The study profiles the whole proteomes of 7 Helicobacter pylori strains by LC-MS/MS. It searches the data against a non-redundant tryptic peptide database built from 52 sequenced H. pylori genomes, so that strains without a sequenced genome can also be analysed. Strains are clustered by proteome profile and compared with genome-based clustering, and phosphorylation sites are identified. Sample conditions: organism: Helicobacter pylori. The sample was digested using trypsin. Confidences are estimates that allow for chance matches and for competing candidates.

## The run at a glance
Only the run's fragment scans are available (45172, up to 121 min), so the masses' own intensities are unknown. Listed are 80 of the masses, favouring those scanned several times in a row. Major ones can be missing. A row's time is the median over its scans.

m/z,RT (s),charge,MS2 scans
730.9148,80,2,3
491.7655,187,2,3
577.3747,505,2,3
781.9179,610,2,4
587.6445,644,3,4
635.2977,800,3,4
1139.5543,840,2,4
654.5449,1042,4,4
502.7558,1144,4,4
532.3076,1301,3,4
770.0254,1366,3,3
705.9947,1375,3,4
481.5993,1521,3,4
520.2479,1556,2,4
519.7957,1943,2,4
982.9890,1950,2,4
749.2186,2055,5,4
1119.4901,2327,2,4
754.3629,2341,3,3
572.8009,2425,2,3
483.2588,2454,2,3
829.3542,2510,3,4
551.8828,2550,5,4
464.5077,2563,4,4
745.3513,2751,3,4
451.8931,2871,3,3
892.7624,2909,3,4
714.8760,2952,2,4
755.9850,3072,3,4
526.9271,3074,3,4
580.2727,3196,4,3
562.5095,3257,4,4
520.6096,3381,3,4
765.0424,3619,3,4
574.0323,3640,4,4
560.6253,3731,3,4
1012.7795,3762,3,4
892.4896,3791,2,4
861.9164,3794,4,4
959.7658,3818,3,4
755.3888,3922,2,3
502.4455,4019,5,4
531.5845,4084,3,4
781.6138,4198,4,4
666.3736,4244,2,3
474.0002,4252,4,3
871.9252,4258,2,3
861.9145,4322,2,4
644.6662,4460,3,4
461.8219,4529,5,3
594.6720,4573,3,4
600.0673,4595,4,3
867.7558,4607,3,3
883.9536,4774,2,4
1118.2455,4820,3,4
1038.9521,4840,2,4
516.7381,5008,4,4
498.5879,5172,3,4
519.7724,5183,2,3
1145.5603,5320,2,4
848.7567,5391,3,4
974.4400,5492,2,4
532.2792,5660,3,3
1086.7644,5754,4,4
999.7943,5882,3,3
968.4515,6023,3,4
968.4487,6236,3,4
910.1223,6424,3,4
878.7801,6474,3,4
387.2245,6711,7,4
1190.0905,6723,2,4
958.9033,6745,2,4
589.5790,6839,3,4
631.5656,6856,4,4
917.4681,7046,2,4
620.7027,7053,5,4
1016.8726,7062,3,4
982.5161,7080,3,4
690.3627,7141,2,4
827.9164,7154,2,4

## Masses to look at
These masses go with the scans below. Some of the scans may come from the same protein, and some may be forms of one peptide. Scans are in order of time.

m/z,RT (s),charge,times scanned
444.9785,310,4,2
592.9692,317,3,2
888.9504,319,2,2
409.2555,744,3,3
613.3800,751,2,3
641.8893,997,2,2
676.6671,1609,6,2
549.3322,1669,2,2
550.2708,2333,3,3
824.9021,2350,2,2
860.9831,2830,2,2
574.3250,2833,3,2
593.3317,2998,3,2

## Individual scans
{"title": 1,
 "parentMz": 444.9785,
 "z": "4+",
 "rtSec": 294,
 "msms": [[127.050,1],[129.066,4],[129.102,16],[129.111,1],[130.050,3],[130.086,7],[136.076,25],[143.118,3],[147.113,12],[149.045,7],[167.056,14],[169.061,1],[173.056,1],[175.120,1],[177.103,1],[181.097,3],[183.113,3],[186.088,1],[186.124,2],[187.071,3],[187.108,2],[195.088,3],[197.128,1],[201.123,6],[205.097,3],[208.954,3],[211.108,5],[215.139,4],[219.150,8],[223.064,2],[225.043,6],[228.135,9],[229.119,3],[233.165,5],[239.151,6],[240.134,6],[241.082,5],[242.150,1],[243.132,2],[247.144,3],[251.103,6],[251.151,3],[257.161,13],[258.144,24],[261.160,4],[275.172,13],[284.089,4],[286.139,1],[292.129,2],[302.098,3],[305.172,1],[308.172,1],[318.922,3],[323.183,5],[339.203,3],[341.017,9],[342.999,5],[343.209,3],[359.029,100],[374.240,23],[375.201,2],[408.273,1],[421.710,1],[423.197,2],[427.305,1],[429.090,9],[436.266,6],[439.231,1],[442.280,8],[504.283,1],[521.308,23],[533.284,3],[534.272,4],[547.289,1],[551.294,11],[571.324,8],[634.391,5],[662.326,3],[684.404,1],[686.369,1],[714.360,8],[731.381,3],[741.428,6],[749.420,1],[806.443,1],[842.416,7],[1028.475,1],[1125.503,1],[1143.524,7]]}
Peak annotations: 147.113 = y1 +K | 275.172 = y2 +Q | 374.240 = y3 +V | 521.308 = y4 +F | 261.160 = y4^2 | 634.391 = y5 +L | 749.420 = y6 +D | 806.443 = y7 +G | 186.124 = b2 +KG | 323.183 = b3 +H | 436.266 = b4 +L | 551.294 = b5 +D | 714.360 = b6 +Y | 842.416 = b7 +Q | 421.710 = b7^2 | 1028.475 = b9 +EG | 129.102 = y1-H2O | 130.086 = y1-NH3 | 257.161 = y2-H2O | 258.144 = y2-NH3 | 504.283 = y4-NH3 | 305.172 = b3-H2O | 533.284 = b5-H2O | 534.272 = b5-NH3 | 1125.503 = b10-H2O | 408.273 = a4 | 284.089 = int EGD-H2O | 286.139 = int GDL | 302.098 = int EGD | 308.172 = int GHL | 375.201 = int FVQ | 423.197 = int GHLD | 136.076 = imm. Y
ID: KGHLDYQEGDLFVQK
ID confidence: 99%
Other contenders: none in contention
Looks chimeric with: FGLEVAPR/2 at m/z 444.75, with 175.120 = y1 | 205.097 = b2 | 343.209 = y3 | 442.280 = y4 | 571.324 = y5 | 684.404 = y6 | 741.428 = y7

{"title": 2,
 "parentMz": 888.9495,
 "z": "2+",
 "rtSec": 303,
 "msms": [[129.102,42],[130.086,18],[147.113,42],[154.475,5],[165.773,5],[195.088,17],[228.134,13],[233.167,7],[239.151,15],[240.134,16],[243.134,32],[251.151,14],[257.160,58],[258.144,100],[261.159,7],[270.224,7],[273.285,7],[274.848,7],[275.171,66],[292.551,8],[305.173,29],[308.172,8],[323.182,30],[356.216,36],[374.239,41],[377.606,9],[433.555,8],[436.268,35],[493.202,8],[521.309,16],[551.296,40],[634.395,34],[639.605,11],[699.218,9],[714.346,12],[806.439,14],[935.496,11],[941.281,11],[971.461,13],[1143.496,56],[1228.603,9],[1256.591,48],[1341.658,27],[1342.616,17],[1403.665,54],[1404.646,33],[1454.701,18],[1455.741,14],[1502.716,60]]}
Same neutral mass as scan 1, in a different charge state and at about the same time. The peaks in common include that scan's b5, b6, y1, y2, y3, y4, y5 and y7.
Peak annotations: 147.113 = y1 +K | 275.171 = y2 +Q | 374.239 = y3 +V | 521.309 = y4 +F | 634.395 = y5 +L | 806.439 = y7 +GD | 935.496 = y8 +E | 1341.658 = y11 +DYQ | 1454.701 = y12 +L | 323.182 = b3 +KGH | 436.268 = b4 +L | 551.296 = b5 +D | 714.346 = b6 +Y | 971.461 = b8 +QE | 1143.496 = b10 +GD | 1256.591 = b11 +L | 1403.665 = b12 +F | 1502.716 = b13 +V | 129.102 = y1-H2O | 130.086 = y1-NH3 | 257.160 = y2-H2O | 258.144 = y2-NH3 | 305.173 = b3-H2O | 1228.603 = a11 | 195.088 = int GH | 228.134 = int VQ | 251.151 = int HL | 261.159 = int LF | 308.172 = int GHL
ID: KGHLDYQEGDLFVQK
ID confidence: 99%
Other contenders: none in contention

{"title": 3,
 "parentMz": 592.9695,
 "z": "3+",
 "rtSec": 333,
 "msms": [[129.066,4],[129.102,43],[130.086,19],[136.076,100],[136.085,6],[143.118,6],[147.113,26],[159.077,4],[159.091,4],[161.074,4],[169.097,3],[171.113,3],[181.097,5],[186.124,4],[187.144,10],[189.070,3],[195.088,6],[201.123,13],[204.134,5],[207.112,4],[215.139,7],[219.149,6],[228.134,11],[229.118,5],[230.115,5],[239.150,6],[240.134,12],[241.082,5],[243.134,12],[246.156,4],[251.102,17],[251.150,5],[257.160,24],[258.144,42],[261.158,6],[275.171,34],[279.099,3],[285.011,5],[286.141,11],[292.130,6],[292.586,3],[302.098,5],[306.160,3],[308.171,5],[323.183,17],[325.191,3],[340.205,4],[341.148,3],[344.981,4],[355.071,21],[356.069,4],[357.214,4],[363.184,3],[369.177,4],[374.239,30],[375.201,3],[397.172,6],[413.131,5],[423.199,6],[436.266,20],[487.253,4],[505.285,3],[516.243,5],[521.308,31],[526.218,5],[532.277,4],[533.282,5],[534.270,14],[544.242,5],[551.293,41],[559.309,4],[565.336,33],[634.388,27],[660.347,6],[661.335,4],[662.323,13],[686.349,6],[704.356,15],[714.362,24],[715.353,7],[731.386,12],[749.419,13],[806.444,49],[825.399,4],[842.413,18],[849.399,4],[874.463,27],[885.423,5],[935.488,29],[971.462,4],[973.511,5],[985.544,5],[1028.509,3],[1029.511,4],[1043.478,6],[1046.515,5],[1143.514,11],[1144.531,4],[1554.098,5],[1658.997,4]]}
The same neutral mass as scan 1, at another charge. The peaks in common include that scan's y1, y2, y3, y4, y4^2, y5, y6 and y7.
Peak annotations: 147.113 = y1 +K | 275.171 = y2 +Q | 374.239 = y3 +V | 521.308 = y4 +F | 261.158 = y4^2 | 634.388 = y5 +L | 749.419 = y6 +D | 806.444 = y7 +G | 935.488 = y8 +E | 532.277 = y9^2 +Q | 186.124 = b2 +KG | 323.183 = b3 +H | 436.266 = b4 +L | 551.293 = b5 +D | 714.362 = b6 +Y | 842.413 = b7 +Q | 971.462 = b8 +E | 1143.514 = b10 +GD | 129.102 = y1-H2O | 130.086 = y1-NH3 | 257.160 = y2-H2O | 258.144 = y2-NH3 | 357.214 = y3-NH3 | 1046.515 = y9-NH3 | 662.323 = y11-H2O^2 | 169.097 = b2-NH3 | 306.160 = b3-NH3 | 533.282 = b5-H2O | 534.270 = b5-NH3 | 825.399 = b7-NH3 | 195.088 = int GH | 201.123 = int LD-CO | 228.134 = int VQ | 229.118 = int LD | 251.102 = int DY-CO | 251.150 = int HL | 279.099 = int DY | 286.141 = int GDL | 292.130 = int YQ | 302.098 = int EGD | 308.171 = int GHL | 375.201 = int FVQ | 423.199 = int GHLD | 136.076 = imm. Y
ID: KGHLDYQEGDLFVQK
ID confidence: 99%
Other contenders: none in contention

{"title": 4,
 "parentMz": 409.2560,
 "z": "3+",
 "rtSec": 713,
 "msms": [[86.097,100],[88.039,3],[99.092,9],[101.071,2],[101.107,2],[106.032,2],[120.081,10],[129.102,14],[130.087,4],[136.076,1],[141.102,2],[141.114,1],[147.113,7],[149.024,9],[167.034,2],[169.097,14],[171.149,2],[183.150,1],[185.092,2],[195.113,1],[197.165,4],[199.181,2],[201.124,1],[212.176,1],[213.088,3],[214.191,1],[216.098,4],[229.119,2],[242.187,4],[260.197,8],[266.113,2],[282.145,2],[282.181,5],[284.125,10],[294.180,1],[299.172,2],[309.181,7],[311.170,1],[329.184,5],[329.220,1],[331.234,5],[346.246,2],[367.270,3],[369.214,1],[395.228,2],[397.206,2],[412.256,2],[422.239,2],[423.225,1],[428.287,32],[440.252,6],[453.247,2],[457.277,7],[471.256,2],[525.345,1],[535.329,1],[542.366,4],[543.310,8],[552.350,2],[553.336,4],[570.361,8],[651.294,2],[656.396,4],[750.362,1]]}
Peak annotations: 147.113 = y1 +K | 260.197 = y2 +I | 331.234 = y3 +A | 428.287 = y4 +P | 543.310 = y5 +D | 656.396 = y6 +I | 242.187 = b2 +KL | 329.220 = b3 +S | 457.277 = b4 +Q | 570.361 = b5 +L | 129.102 = y1-H2O | 130.087 = y1-NH3 | 440.252 = b4-NH3 | 552.350 = b5-H2O | 553.336 = b5-NH3 | 101.107 = a1 | 214.191 = a2 | 542.366 = a5 | 141.102 = int PA-CO | 169.097 = int PA | 185.092 = int DP-CO | 201.124 = int LS | 213.088 = int DP | 216.098 = int SQ | 229.119 = int ID | 282.181 = int PAI | 284.125 = int DPA | 311.170 = int LSQ-H2O | 329.184 = int LSQ | 397.206 = int IDPA | 86.097 = imm. L/I | 88.039 = imm. D | 101.071 = imm. Q
ID: KLSQLIDPAIK
ID confidence: 99%
Other contenders: none in contention

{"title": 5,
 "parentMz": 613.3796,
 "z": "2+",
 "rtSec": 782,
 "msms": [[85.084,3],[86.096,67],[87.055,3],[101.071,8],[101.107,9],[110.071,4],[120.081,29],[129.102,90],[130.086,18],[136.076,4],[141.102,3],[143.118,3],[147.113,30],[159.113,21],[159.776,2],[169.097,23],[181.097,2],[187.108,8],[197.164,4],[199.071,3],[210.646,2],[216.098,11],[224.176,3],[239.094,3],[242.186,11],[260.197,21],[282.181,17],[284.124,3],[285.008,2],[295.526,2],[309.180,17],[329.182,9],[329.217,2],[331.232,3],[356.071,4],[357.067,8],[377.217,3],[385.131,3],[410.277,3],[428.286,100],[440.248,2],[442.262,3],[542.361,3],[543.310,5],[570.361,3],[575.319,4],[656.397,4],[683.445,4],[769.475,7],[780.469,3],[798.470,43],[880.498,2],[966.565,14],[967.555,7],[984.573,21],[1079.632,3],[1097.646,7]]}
The same neutral mass as scan 4, at another charge. Shared peaks include scan 4's b3, b5, y1, y2, y3, y4, y5 and y6.
Peak annotations: 147.113 = y1 +K | 260.197 = y2 +I | 331.232 = y3 +A | 428.286 = y4 +P | 543.310 = y5 +D | 656.397 = y6 +I | 769.475 = y7 +L | 984.573 = y9 +SQ | 1097.646 = y10 +L | 242.186 = b2 +KL | 329.217 = b3 +S | 570.361 = b5 +QL | 683.445 = b6 +I | 798.470 = b7 +D | 966.565 = b9 +PA | 1079.632 = b10 +I | 129.102 = y1-H2O | 130.086 = y1-NH3 | 410.277 = y4-H2O | 967.555 = y9-NH3 | 224.176 = b2-H2O | 440.248 = b4-NH3 | 780.469 = b7-H2O | 101.107 = a1 | 542.361 = a5 | 141.102 = int PA-CO | 169.097 = int PA | 216.098 = int SQ | 282.181 = int PAI | 284.124 = int DPA | 329.182 = int LSQ | 442.262 = int LSQL | 86.096 = imm. L/I | 101.071 = imm. Q
ID: KLSQLIDPAIK
ID confidence: 99%
Other contenders: none in contention

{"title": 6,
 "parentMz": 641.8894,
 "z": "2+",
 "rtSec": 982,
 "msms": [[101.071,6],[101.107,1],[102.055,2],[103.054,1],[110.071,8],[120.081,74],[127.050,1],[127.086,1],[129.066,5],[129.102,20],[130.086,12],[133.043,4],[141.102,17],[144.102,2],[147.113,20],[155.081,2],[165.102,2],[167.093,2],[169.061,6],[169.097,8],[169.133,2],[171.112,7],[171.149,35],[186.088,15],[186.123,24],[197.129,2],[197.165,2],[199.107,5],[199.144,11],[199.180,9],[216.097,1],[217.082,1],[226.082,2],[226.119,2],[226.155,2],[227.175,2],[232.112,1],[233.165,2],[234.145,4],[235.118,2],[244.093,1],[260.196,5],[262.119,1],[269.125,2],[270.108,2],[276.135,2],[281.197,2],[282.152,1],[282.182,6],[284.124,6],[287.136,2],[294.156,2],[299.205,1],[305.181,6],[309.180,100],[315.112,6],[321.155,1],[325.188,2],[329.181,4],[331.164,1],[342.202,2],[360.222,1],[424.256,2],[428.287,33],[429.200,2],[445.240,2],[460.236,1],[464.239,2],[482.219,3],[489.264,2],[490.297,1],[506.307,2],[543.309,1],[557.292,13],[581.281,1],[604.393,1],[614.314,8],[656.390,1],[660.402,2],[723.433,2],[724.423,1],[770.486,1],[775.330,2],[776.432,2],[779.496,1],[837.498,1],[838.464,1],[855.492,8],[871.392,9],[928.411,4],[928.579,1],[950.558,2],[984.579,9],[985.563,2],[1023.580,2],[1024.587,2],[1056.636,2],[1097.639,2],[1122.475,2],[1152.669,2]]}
Relative to scan 4, this peptide measures about 57.02 Da heavier. The peaks in common include scan 4's y1, y2, y4, y5 and y6. Shifted by that mass: that scan's b2 to 299.205.
Peak annotations: 147.113 = y1 +K | 260.196 = y2 +I | 428.287 = y4 +PA | 543.309 = y5 +D | 656.390 = y6 +I | 984.579 = y9 +SQL | 1097.639 = y10 +L | 299.205 = b2 +K(+57.02)L | 855.492 = b7 | 1023.580 = b9 +PA | 129.102 = y1-H2O | 130.086 = y1-NH3 | 281.197 = b2-H2O | 282.182 = b2-NH3 | 723.433 = b6-NH3 | 837.498 = b7-H2O | 838.464 = b7-NH3 | 101.071 = imm. Q | 101.107 = imm. K | 1024.587 = b9 13C
ID: K(+57.02)LSQLIDPAIK
ID confidence: 60%
Other contenders: (+57.02)-KLSQLIDPAIK, probability 30%

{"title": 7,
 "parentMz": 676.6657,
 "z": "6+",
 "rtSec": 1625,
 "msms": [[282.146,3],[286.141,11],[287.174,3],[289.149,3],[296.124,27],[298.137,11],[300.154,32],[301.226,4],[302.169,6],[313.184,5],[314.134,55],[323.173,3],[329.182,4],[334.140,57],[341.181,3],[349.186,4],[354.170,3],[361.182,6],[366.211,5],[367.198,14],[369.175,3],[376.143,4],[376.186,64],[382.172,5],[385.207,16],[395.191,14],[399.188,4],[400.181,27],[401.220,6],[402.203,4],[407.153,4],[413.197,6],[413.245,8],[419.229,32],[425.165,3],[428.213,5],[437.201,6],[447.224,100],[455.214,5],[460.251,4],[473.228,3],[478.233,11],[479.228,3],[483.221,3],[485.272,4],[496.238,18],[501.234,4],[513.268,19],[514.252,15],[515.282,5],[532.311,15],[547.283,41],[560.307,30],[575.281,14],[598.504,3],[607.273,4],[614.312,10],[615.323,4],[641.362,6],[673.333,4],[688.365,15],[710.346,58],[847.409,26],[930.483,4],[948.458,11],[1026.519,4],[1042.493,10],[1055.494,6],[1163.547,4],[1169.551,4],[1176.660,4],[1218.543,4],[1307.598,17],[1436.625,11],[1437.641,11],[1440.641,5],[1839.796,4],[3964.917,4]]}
Peak annotations: 361.182 = y3 +ADR | 460.251 = y4 +V | 547.283 = y5 +S | 710.346 = y6 +Y | 847.409 = y7 +H | 948.458 = y8 +T | 1163.547 = y10 +NT | 376.186 = b3 +IFD | 286.141 = int TPS | 296.124 = int PDT-H2O | 302.169 = int TVT | 314.134 = int PDT | 329.182 = int SQI | 385.207 = int VTPS | 400.181 = int PSSQ | 513.268 = int PSSQI | 514.252 = int PDTVT | 641.362 = int PSSQIK
ID: IFDTIQPDTVTPSSQIKPGMGQLHEGNNTTHYSVADR
ID confidence: 90%
Other contenders: none in contention

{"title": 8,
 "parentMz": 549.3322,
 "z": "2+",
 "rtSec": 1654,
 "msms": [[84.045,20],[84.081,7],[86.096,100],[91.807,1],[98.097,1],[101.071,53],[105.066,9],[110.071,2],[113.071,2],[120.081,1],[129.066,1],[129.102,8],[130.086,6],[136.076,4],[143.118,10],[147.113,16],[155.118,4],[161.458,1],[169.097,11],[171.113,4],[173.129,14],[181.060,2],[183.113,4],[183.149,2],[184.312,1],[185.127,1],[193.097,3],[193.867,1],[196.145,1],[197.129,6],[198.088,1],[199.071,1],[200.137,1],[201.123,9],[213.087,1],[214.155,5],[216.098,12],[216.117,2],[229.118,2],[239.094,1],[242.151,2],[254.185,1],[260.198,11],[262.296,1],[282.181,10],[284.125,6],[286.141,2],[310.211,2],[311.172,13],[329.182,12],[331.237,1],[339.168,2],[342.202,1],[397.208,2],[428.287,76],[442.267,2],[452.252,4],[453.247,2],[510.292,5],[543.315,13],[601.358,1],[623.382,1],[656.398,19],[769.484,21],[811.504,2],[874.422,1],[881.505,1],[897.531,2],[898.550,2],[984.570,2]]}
Relative to scan 5, the neutral mass is about 128.09 Da lighter. Shared peaks include scan 5's y1, y2, y3, y4, y5, y6, y7 and y9. Moved by the same mass: that scan's b3 to 201.123 (b2 here), b5 to 442.267 (b4 here).
Peak annotations: 147.113 = y1 +K | 260.198 = y2 +I | 331.237 = y3 +A | 428.287 = y4 +P | 543.315 = y5 +D | 656.398 = y6 +I | 769.484 = y7 +L | 984.570 = y9 +SQ | 201.123 = b2 +LS | 329.182 = b3 +Q | 442.267 = b4 +L | 129.102 = y1-H2O | 130.086 = y1-NH3 | 183.113 = b2-H2O | 311.172 = b3-H2O | 173.129 = a2 | 169.097 = int PA | 185.127 = int AI | 198.088 = int SQ-H2O | 213.087 = int DP | 214.155 = int QL-CO | 216.098 = int SQ | 229.118 = int ID | 242.151 = int QL | 282.181 = int PAI | 284.125 = int DPA | 342.202 = int LID | 397.208 = int IDPA | 84.045 = imm. Q-NH3 | 84.081 = imm. K-NH3 | 86.096 = imm. L/I | 101.071 = imm. Q
ID: LSQLIDPAIK
ID confidence: 99%
Other contenders: none in contention

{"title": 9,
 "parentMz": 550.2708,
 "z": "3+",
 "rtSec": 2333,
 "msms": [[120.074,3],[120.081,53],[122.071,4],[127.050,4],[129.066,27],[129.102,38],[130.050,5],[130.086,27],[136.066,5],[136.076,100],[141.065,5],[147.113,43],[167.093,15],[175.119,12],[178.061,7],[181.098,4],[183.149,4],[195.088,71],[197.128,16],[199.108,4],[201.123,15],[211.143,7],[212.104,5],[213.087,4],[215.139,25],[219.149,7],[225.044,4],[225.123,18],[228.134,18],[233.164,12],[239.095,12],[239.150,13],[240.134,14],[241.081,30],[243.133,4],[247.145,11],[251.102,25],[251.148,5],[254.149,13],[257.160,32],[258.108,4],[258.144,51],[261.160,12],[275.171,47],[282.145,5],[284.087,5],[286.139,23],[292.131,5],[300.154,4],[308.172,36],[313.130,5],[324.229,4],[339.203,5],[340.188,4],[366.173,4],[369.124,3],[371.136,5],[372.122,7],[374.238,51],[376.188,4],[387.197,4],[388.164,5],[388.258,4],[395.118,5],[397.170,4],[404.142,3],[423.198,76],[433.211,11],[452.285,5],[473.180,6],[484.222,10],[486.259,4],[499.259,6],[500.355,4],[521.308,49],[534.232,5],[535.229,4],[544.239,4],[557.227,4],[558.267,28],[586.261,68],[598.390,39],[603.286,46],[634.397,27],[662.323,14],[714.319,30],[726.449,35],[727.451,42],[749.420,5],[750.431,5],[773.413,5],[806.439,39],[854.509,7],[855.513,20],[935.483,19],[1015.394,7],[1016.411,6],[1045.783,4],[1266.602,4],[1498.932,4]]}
Relative to scan 2, this peptide measures about 128.09 Da lighter. Recurring here: that scan's y1, y2, y3, y4, y5, y7 and y8. Moved by the same mass: that scan's b3 to 195.088 (b2 here), b4 to 308.172 (b3 here), b5 to 423.198 (b4 here), b6 to 586.261 (b5 here).
Peak annotations: 147.113 = y1 +K | 275.171 = y2 +Q | 374.238 = y3 +V | 521.308 = y4 +F | 261.160 = y4^2 | 634.397 = y5 +L | 749.420 = y6 +D | 806.439 = y7 +G | 935.483 = y8 +E | 195.088 = b2 +GH | 308.172 = b3 +L | 423.198 = b4 +D | 212.104 = b4^2 | 586.261 = b5 +Y | 714.319 = b6 +Q | 129.102 = y1-H2O | 130.086 = y1-NH3 | 257.160 = y2-H2O | 258.144 = y2-NH3 | 167.093 = a2 | 558.267 = a5 | 219.149 = int FV-CO | 228.134 = int VQ | 247.145 = int FV | 251.148 = int HL | 258.108 = int QE | 286.139 = int GDL | 292.131 = int YQ | 376.188 = int DLF | 433.211 = int GDLF | 120.081 = imm. F | 136.076 = imm. Y
ID: GHLDYQEGDLFVQK
ID confidence: 99%
Other contenders: none in contention

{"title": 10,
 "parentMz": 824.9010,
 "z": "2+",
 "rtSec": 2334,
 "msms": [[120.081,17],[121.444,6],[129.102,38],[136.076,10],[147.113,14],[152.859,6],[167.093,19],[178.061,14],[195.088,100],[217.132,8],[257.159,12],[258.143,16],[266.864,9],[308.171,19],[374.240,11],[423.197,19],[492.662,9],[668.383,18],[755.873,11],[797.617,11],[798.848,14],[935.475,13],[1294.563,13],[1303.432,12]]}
Same neutral mass as scan 9, in a different charge state and at about the same time. Shared peaks include scan 9's b2, b3, b4, y1, y3 and y8.
Peak annotations: 147.113 = y1 +K | 374.240 = y3 +VQ | 935.475 = y8 | 195.088 = b2 +GH | 308.171 = b3 +L | 423.197 = b4 +D | 129.102 = y1-H2O | 257.159 = y2-H2O | 258.143 = y2-NH3 | 167.093 = a2 | 120.081 = imm. F | 136.076 = imm. Y
ID: GHLDYQEGDLFVQK
ID confidence: 90%
Other contenders: none in contention

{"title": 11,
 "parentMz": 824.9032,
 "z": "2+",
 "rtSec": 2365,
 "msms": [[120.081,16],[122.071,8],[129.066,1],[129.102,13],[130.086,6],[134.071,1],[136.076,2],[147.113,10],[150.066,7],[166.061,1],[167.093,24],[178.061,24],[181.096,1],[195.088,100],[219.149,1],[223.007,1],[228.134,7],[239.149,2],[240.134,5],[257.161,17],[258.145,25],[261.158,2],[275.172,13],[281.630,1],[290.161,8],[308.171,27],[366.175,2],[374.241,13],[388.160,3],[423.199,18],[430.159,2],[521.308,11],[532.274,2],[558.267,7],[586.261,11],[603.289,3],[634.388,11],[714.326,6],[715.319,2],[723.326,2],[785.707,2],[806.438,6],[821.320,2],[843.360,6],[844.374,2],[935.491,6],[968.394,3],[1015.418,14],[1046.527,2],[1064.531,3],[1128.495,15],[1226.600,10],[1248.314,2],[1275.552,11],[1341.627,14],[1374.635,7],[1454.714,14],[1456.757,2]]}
Same neutral mass as scan 9, at another charge. Shared peaks include scan 9's b6, y1, y2, y3, y4, y5, y7 and y8.
Peak annotations: 147.113 = y1 +K | 275.172 = y2 +Q | 374.241 = y3 +V | 521.308 = y4 +F | 634.388 = y5 +L | 806.438 = y7 +GD | 935.491 = y8 +E | 532.274 = y9^2 +Q | 1226.600 = y10 +Y | 1341.627 = y11 +D | 1454.714 = y12 +L | 195.088 = b2 +GH | 308.171 = b3 +L | 423.199 = b4 +D | 586.261 = b5 +Y | 714.326 = b6 +Q | 843.360 = b7 +E | 1015.418 = b9 +GD | 1128.495 = b10 +L | 1275.552 = b11 +F | 1374.635 = b12 +V | 129.102 = y1-H2O | 130.086 = y1-NH3 | 257.161 = y2-H2O | 258.145 = y2-NH3 | 1046.527 = y9-NH3 | 290.161 = b3-H2O | 167.093 = a2 | 558.267 = a5 | 228.134 = int VQ | 261.158 = int LF | 366.175 = int HLD | 430.159 = int QEGD | 120.081 = imm. F | 136.076 = imm. Y
ID: GHLDYQEGDLFVQK
ID confidence: 99%
Other contenders: none in contention

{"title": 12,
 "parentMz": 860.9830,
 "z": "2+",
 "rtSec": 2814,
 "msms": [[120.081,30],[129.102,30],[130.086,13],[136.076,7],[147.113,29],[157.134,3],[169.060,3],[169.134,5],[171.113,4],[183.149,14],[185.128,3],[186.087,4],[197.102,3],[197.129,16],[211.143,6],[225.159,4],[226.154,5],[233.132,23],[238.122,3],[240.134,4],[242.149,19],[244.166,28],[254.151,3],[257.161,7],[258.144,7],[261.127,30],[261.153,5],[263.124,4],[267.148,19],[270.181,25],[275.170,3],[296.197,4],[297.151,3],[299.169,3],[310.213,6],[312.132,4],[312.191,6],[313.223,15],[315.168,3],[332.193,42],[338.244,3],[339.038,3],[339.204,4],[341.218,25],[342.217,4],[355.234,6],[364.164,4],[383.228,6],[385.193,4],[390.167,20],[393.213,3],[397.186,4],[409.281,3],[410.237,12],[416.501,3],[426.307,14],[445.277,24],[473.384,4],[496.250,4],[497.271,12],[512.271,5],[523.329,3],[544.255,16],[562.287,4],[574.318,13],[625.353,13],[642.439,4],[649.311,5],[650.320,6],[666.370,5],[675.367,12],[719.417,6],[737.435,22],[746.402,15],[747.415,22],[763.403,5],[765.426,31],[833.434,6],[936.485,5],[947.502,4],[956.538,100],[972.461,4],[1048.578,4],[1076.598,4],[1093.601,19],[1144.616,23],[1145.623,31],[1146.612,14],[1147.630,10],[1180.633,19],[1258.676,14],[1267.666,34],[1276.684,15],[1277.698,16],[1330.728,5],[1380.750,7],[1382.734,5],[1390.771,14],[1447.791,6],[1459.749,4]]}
Peak annotations: 147.113 = y1 +K | 275.170 = y2 +Q | 332.193 = y3 +G | 445.277 = y4 +I | 574.318 = y5 +E | 675.367 = y6 +T | 746.402 = y7 +A | 956.538 = y9 +PL | 1093.601 = y10 +H | 1180.633 = y11 +S | 1267.666 = y12 +S | 1380.750 = y13 +L | 270.181 = b3 +VGL | 341.218 = b4 +A | 765.426 = b8 | 1276.684 = b13 | 130.086 = y1-NH3 | 257.161 = y2-H2O | 258.144 = y2-NH3 | 315.168 = y3-NH3 | 523.329 = b6-H2O | 747.415 = b8-H2O | 1258.676 = b13-H2O | 129.102 = a2 | 313.223 = a4 | 737.435 = a8 | 157.134 = int LA-CO | 171.113 = int GL | 183.149 = int PL-CO | 185.128 = int LA | 186.087 = int GQ | 211.143 = int PL | 242.149 = int GLA | 299.169 = int IGQ | 312.132 = int SSH | 355.234 = int GLAL | 383.228 = int PLAT | 512.271 = int PLATE | 625.353 = int PLATEI | 1277.698 = b13 13C
ID: VGLALSSHPLATEIGQK
ID confidence: 99%
Other contenders: none in contention

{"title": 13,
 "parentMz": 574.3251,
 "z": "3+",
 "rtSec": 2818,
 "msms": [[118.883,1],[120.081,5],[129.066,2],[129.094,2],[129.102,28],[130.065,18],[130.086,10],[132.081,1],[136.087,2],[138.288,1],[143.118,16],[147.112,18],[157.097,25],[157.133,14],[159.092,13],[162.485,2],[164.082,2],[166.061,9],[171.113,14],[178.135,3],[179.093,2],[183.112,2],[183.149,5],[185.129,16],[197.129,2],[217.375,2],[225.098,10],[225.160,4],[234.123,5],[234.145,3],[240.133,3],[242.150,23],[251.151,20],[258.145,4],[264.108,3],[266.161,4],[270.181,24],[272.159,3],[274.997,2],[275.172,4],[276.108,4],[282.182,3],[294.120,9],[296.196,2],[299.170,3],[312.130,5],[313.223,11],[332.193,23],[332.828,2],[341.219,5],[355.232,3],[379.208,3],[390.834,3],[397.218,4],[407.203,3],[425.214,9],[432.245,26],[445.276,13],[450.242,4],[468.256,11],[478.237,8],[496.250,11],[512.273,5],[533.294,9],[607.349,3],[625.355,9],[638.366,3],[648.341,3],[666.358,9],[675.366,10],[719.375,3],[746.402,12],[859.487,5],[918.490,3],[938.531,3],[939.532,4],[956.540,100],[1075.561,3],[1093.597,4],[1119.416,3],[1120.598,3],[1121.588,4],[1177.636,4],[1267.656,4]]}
The same neutral mass as scan 12, at another charge and at about the same time. Recurring here: scan 12's y2, y3, y4, y6, y7, y9, y10 and y12.
Peak annotations: 147.112 = y1 +K | 275.172 = y2 +Q | 332.193 = y3 +G | 445.276 = y4 +I | 675.366 = y6 +TE | 746.402 = y7 +A | 859.487 = y8 +L | 956.540 = y9 +P | 1093.597 = y10 +H | 1267.656 = y12 +SS | 157.097 = b2 +VG | 270.181 = b3 +L | 341.219 = b4 +A | 130.086 = y1-NH3 | 258.145 = y2-NH3 | 938.531 = y9-H2O | 129.102 = a2 | 313.223 = a4 | 143.118 = int GL-CO | 157.133 = int LA-CO | 171.113 = int GL | 185.129 = int LA | 225.098 = int SH | 242.150 = int GLA | 272.159 = int ALS | 282.182 = int PLA | 294.120 = int SSH-H2O | 299.170 = int IGQ | 312.130 = int SSH | 355.232 = int GLAL | 425.214 = int LSSH | 512.273 = int PLATE | 625.355 = int PLATEI
ID: VGLALSSHPLATEIGQK
ID confidence: 99%
Other contenders: none in contention

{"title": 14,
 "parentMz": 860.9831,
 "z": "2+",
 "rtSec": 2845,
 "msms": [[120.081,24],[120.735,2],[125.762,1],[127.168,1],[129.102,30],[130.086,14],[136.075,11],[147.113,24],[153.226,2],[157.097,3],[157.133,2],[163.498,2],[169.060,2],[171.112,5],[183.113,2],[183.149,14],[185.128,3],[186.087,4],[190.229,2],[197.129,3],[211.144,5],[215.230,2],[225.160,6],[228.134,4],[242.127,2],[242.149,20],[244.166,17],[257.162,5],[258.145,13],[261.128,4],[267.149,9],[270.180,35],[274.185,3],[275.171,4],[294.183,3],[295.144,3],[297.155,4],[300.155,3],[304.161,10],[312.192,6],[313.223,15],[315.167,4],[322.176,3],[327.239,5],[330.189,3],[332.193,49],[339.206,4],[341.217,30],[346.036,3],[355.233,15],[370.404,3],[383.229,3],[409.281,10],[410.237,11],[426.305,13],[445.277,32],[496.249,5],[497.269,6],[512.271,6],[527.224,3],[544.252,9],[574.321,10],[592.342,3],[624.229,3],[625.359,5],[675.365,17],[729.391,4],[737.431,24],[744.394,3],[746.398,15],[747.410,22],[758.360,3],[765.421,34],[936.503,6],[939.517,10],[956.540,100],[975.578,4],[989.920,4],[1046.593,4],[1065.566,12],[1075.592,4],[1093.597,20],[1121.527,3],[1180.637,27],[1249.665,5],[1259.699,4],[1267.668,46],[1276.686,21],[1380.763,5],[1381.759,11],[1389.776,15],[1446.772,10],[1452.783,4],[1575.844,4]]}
Same precursor as scan 12. Recurring here: that scan's y5, y6, y7, y9, y10, y11, y12 and y13.
Peak annotations: 147.113 = y1 +K | 275.171 = y2 +Q | 332.193 = y3 +G | 445.277 = y4 +I | 574.321 = y5 +E | 675.365 = y6 +T | 746.398 = y7 +A | 956.540 = y9 +PL | 1093.597 = y10 +H | 1180.637 = y11 +S | 1267.668 = y12 +S | 1380.763 = y13 +L | 157.097 = b2 +VG | 270.180 = b3 +L | 341.217 = b4 +A | 765.421 = b8 | 1046.593 = b11 +PLA | 1276.686 = b13 +TE | 1389.776 = b14 +I | 130.086 = y1-NH3 | 257.162 = y2-H2O | 258.145 = y2-NH3 | 315.167 = y3-NH3 | 939.517 = y9-NH3 | 1075.592 = y10-H2O | 1249.665 = y12-H2O | 747.410 = b8-H2O | 129.102 = a2 | 313.223 = a4 | 737.431 = a8 | 157.133 = int LA-CO | 171.112 = int GL | 183.149 = int PL-CO | 185.128 = int LA | 186.087 = int GQ | 211.144 = int PL | 242.149 = int GLA | 300.155 = int EIG | 355.233 = int GLAL | 383.229 = int PLAT | 512.271 = int PLATE | 625.359 = int PLATEI
ID: VGLALSSHPLATEIGQK
ID confidence: 99%
Other contenders: none in contention

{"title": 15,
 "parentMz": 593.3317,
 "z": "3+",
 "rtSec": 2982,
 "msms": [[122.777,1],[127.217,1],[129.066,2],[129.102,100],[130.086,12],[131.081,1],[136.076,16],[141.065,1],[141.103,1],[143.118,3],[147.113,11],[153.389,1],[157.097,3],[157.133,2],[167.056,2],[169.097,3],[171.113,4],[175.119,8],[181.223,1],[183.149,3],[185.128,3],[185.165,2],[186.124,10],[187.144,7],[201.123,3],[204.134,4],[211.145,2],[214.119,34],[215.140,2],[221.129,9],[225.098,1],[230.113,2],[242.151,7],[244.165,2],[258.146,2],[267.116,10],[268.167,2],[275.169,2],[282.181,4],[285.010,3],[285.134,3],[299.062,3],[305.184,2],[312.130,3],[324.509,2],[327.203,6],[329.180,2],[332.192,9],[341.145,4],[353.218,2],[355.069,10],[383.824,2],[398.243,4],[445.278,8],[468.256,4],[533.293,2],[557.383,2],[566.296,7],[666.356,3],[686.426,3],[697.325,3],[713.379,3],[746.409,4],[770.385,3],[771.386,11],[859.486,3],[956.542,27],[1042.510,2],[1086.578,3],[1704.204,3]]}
Relative to scan 13, the neutral mass is about 57.02 Da heavier. Recurring here: scan 13's y1, y2, y3, y4, y7, y8 and y9. Shifted by that mass: that scan's b2 to 214.119, b3 to 327.203, b4 to 398.243.
Peak annotations: 147.113 = y1 +K | 275.169 = y2 +Q | 332.192 = y3 +G | 445.278 = y4 +I | 746.409 = y7 +ATE | 859.486 = y8 +L | 956.542 = y9 +P | 157.097 = b1 +(+57.02)-V | 214.119 = b2 +G | 327.203 = b3 +L | 398.243 = b4 +A | 130.086 = y1-NH3 | 258.146 = y2-NH3 | 329.180 = y6-H2O^2 | 129.102 = a1 | 186.124 = a2 | 143.118 = int GL-CO | 157.133 = int LA-CO | 171.113 = int GL | 183.149 = int PL-CO | 185.128 = int LA | 201.123 = int LS | 211.145 = int PL | 225.098 = int SH | 242.151 = int GLA | 282.181 = int PLA | 312.130 = int SSH
ID: (+57.02)-VGLALSSHPLATEIGQK
ID confidence: 90%
Other contenders: none in contention

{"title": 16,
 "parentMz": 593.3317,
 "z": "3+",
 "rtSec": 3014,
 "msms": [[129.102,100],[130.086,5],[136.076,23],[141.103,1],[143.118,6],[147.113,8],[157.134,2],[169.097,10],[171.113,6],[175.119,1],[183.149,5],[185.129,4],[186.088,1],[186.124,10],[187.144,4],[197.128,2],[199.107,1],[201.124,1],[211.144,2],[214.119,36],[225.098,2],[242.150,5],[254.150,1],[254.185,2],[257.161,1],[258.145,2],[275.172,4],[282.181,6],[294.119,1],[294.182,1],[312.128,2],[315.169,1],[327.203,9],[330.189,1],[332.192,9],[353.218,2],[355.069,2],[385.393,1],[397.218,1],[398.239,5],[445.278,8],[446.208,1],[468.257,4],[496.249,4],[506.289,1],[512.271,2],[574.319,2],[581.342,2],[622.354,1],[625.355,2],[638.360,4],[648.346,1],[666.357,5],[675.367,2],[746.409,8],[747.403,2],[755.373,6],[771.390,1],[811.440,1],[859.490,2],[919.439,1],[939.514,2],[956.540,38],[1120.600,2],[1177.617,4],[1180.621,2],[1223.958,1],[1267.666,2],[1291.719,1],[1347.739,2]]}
Same precursor as scan 15. The peaks in common include that scan's b4, y1, y2, y3, y4, y7, y8 and y9.
Peak annotations: 147.113 = y1 +K | 275.172 = y2 +Q | 332.192 = y3 +G | 445.278 = y4 +I | 574.319 = y5 +E | 675.367 = y6 +T | 746.409 = y7 +A | 859.490 = y8 +L | 956.540 = y9 +P | 1180.621 = y11 +SH | 1267.666 = y12 +S | 214.119 = b2 +(+57.02)-VG | 327.203 = b3 +L | 398.239 = b4 +A | 130.086 = y1-NH3 | 257.161 = y2-H2O | 258.145 = y2-NH3 | 315.169 = y3-NH3 | 939.514 = y9-NH3 | 129.102 = a1 | 186.124 = a2 | 143.118 = int GL-CO | 157.134 = int LA-CO | 171.113 = int GL | 183.149 = int PL-CO | 185.129 = int LA | 186.088 = int GQ | 201.124 = int LS | 211.144 = int PL | 225.098 = int SH | 242.150 = int GLA | 282.181 = int PLA | 294.119 = int SSH-H2O | 312.128 = int SSH | 512.271 = int PLATE | 625.355 = int PLATEI
ID: (+57.02)-VGLALSSHPLATEIGQK
ID confidence: 75%
Other contenders: none in contention

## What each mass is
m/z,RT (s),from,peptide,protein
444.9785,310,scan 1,KGHLDYQEGDLFVQK,Glutathione hydrolase proenzyme (A0A238GXH4)
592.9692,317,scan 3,KGHLDYQEGDLFVQK,Glutathione hydrolase proenzyme (A0A238GXH4)
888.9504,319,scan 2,KGHLDYQEGDLFVQK,Glutathione hydrolase proenzyme (A0A238GXH4)
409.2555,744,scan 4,KLSQLIDPAIK,Glutathione hydrolase proenzyme (A0A238GXH4)
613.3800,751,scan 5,KLSQLIDPAIK,Glutathione hydrolase proenzyme (A0A238GXH4)
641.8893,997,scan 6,K(+57.02)LSQLIDPAIK (site uncertain),Glutathione hydrolase proenzyme (A0A238GXH4)
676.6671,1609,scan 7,IFDTIQPDTVTPSSQIKPGMGQLHEGNNTTHYSVADR,a variant or close relative of Glutathione hydrolase proenzyme (A0A238GXH4)
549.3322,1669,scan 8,LSQLIDPAIK,Glutathione hydrolase proenzyme (A0A238GXH4)
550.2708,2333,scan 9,GHLDYQEGDLFVQK,Glutathione hydrolase proenzyme (A0A238GXH4)
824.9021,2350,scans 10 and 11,GHLDYQEGDLFVQK,Glutathione hydrolase proenzyme (A0A238GXH4)
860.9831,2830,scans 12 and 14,VGLALSSHPLATEIGQK,Glutathione hydrolase proenzyme (A0A238GXH4)
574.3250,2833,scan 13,VGLALSSHPLATEIGQK,Glutathione hydrolase proenzyme (A0A238GXH4)
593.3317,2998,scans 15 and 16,(+57.02)-VGLALSSHPLATEIGQK,Glutathione hydrolase proenzyme (A0A238GXH4)

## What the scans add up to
- Scans 1, 2, 3, 4, 5, 6, 7, 8, 9, 10, 11, 12, 13, 14 and 15: 6 peptides of Glutathione hydrolase proenzyme (BCM300_01449, A0A238GXH4) or of its close relatives. Scan 16 may belong here too.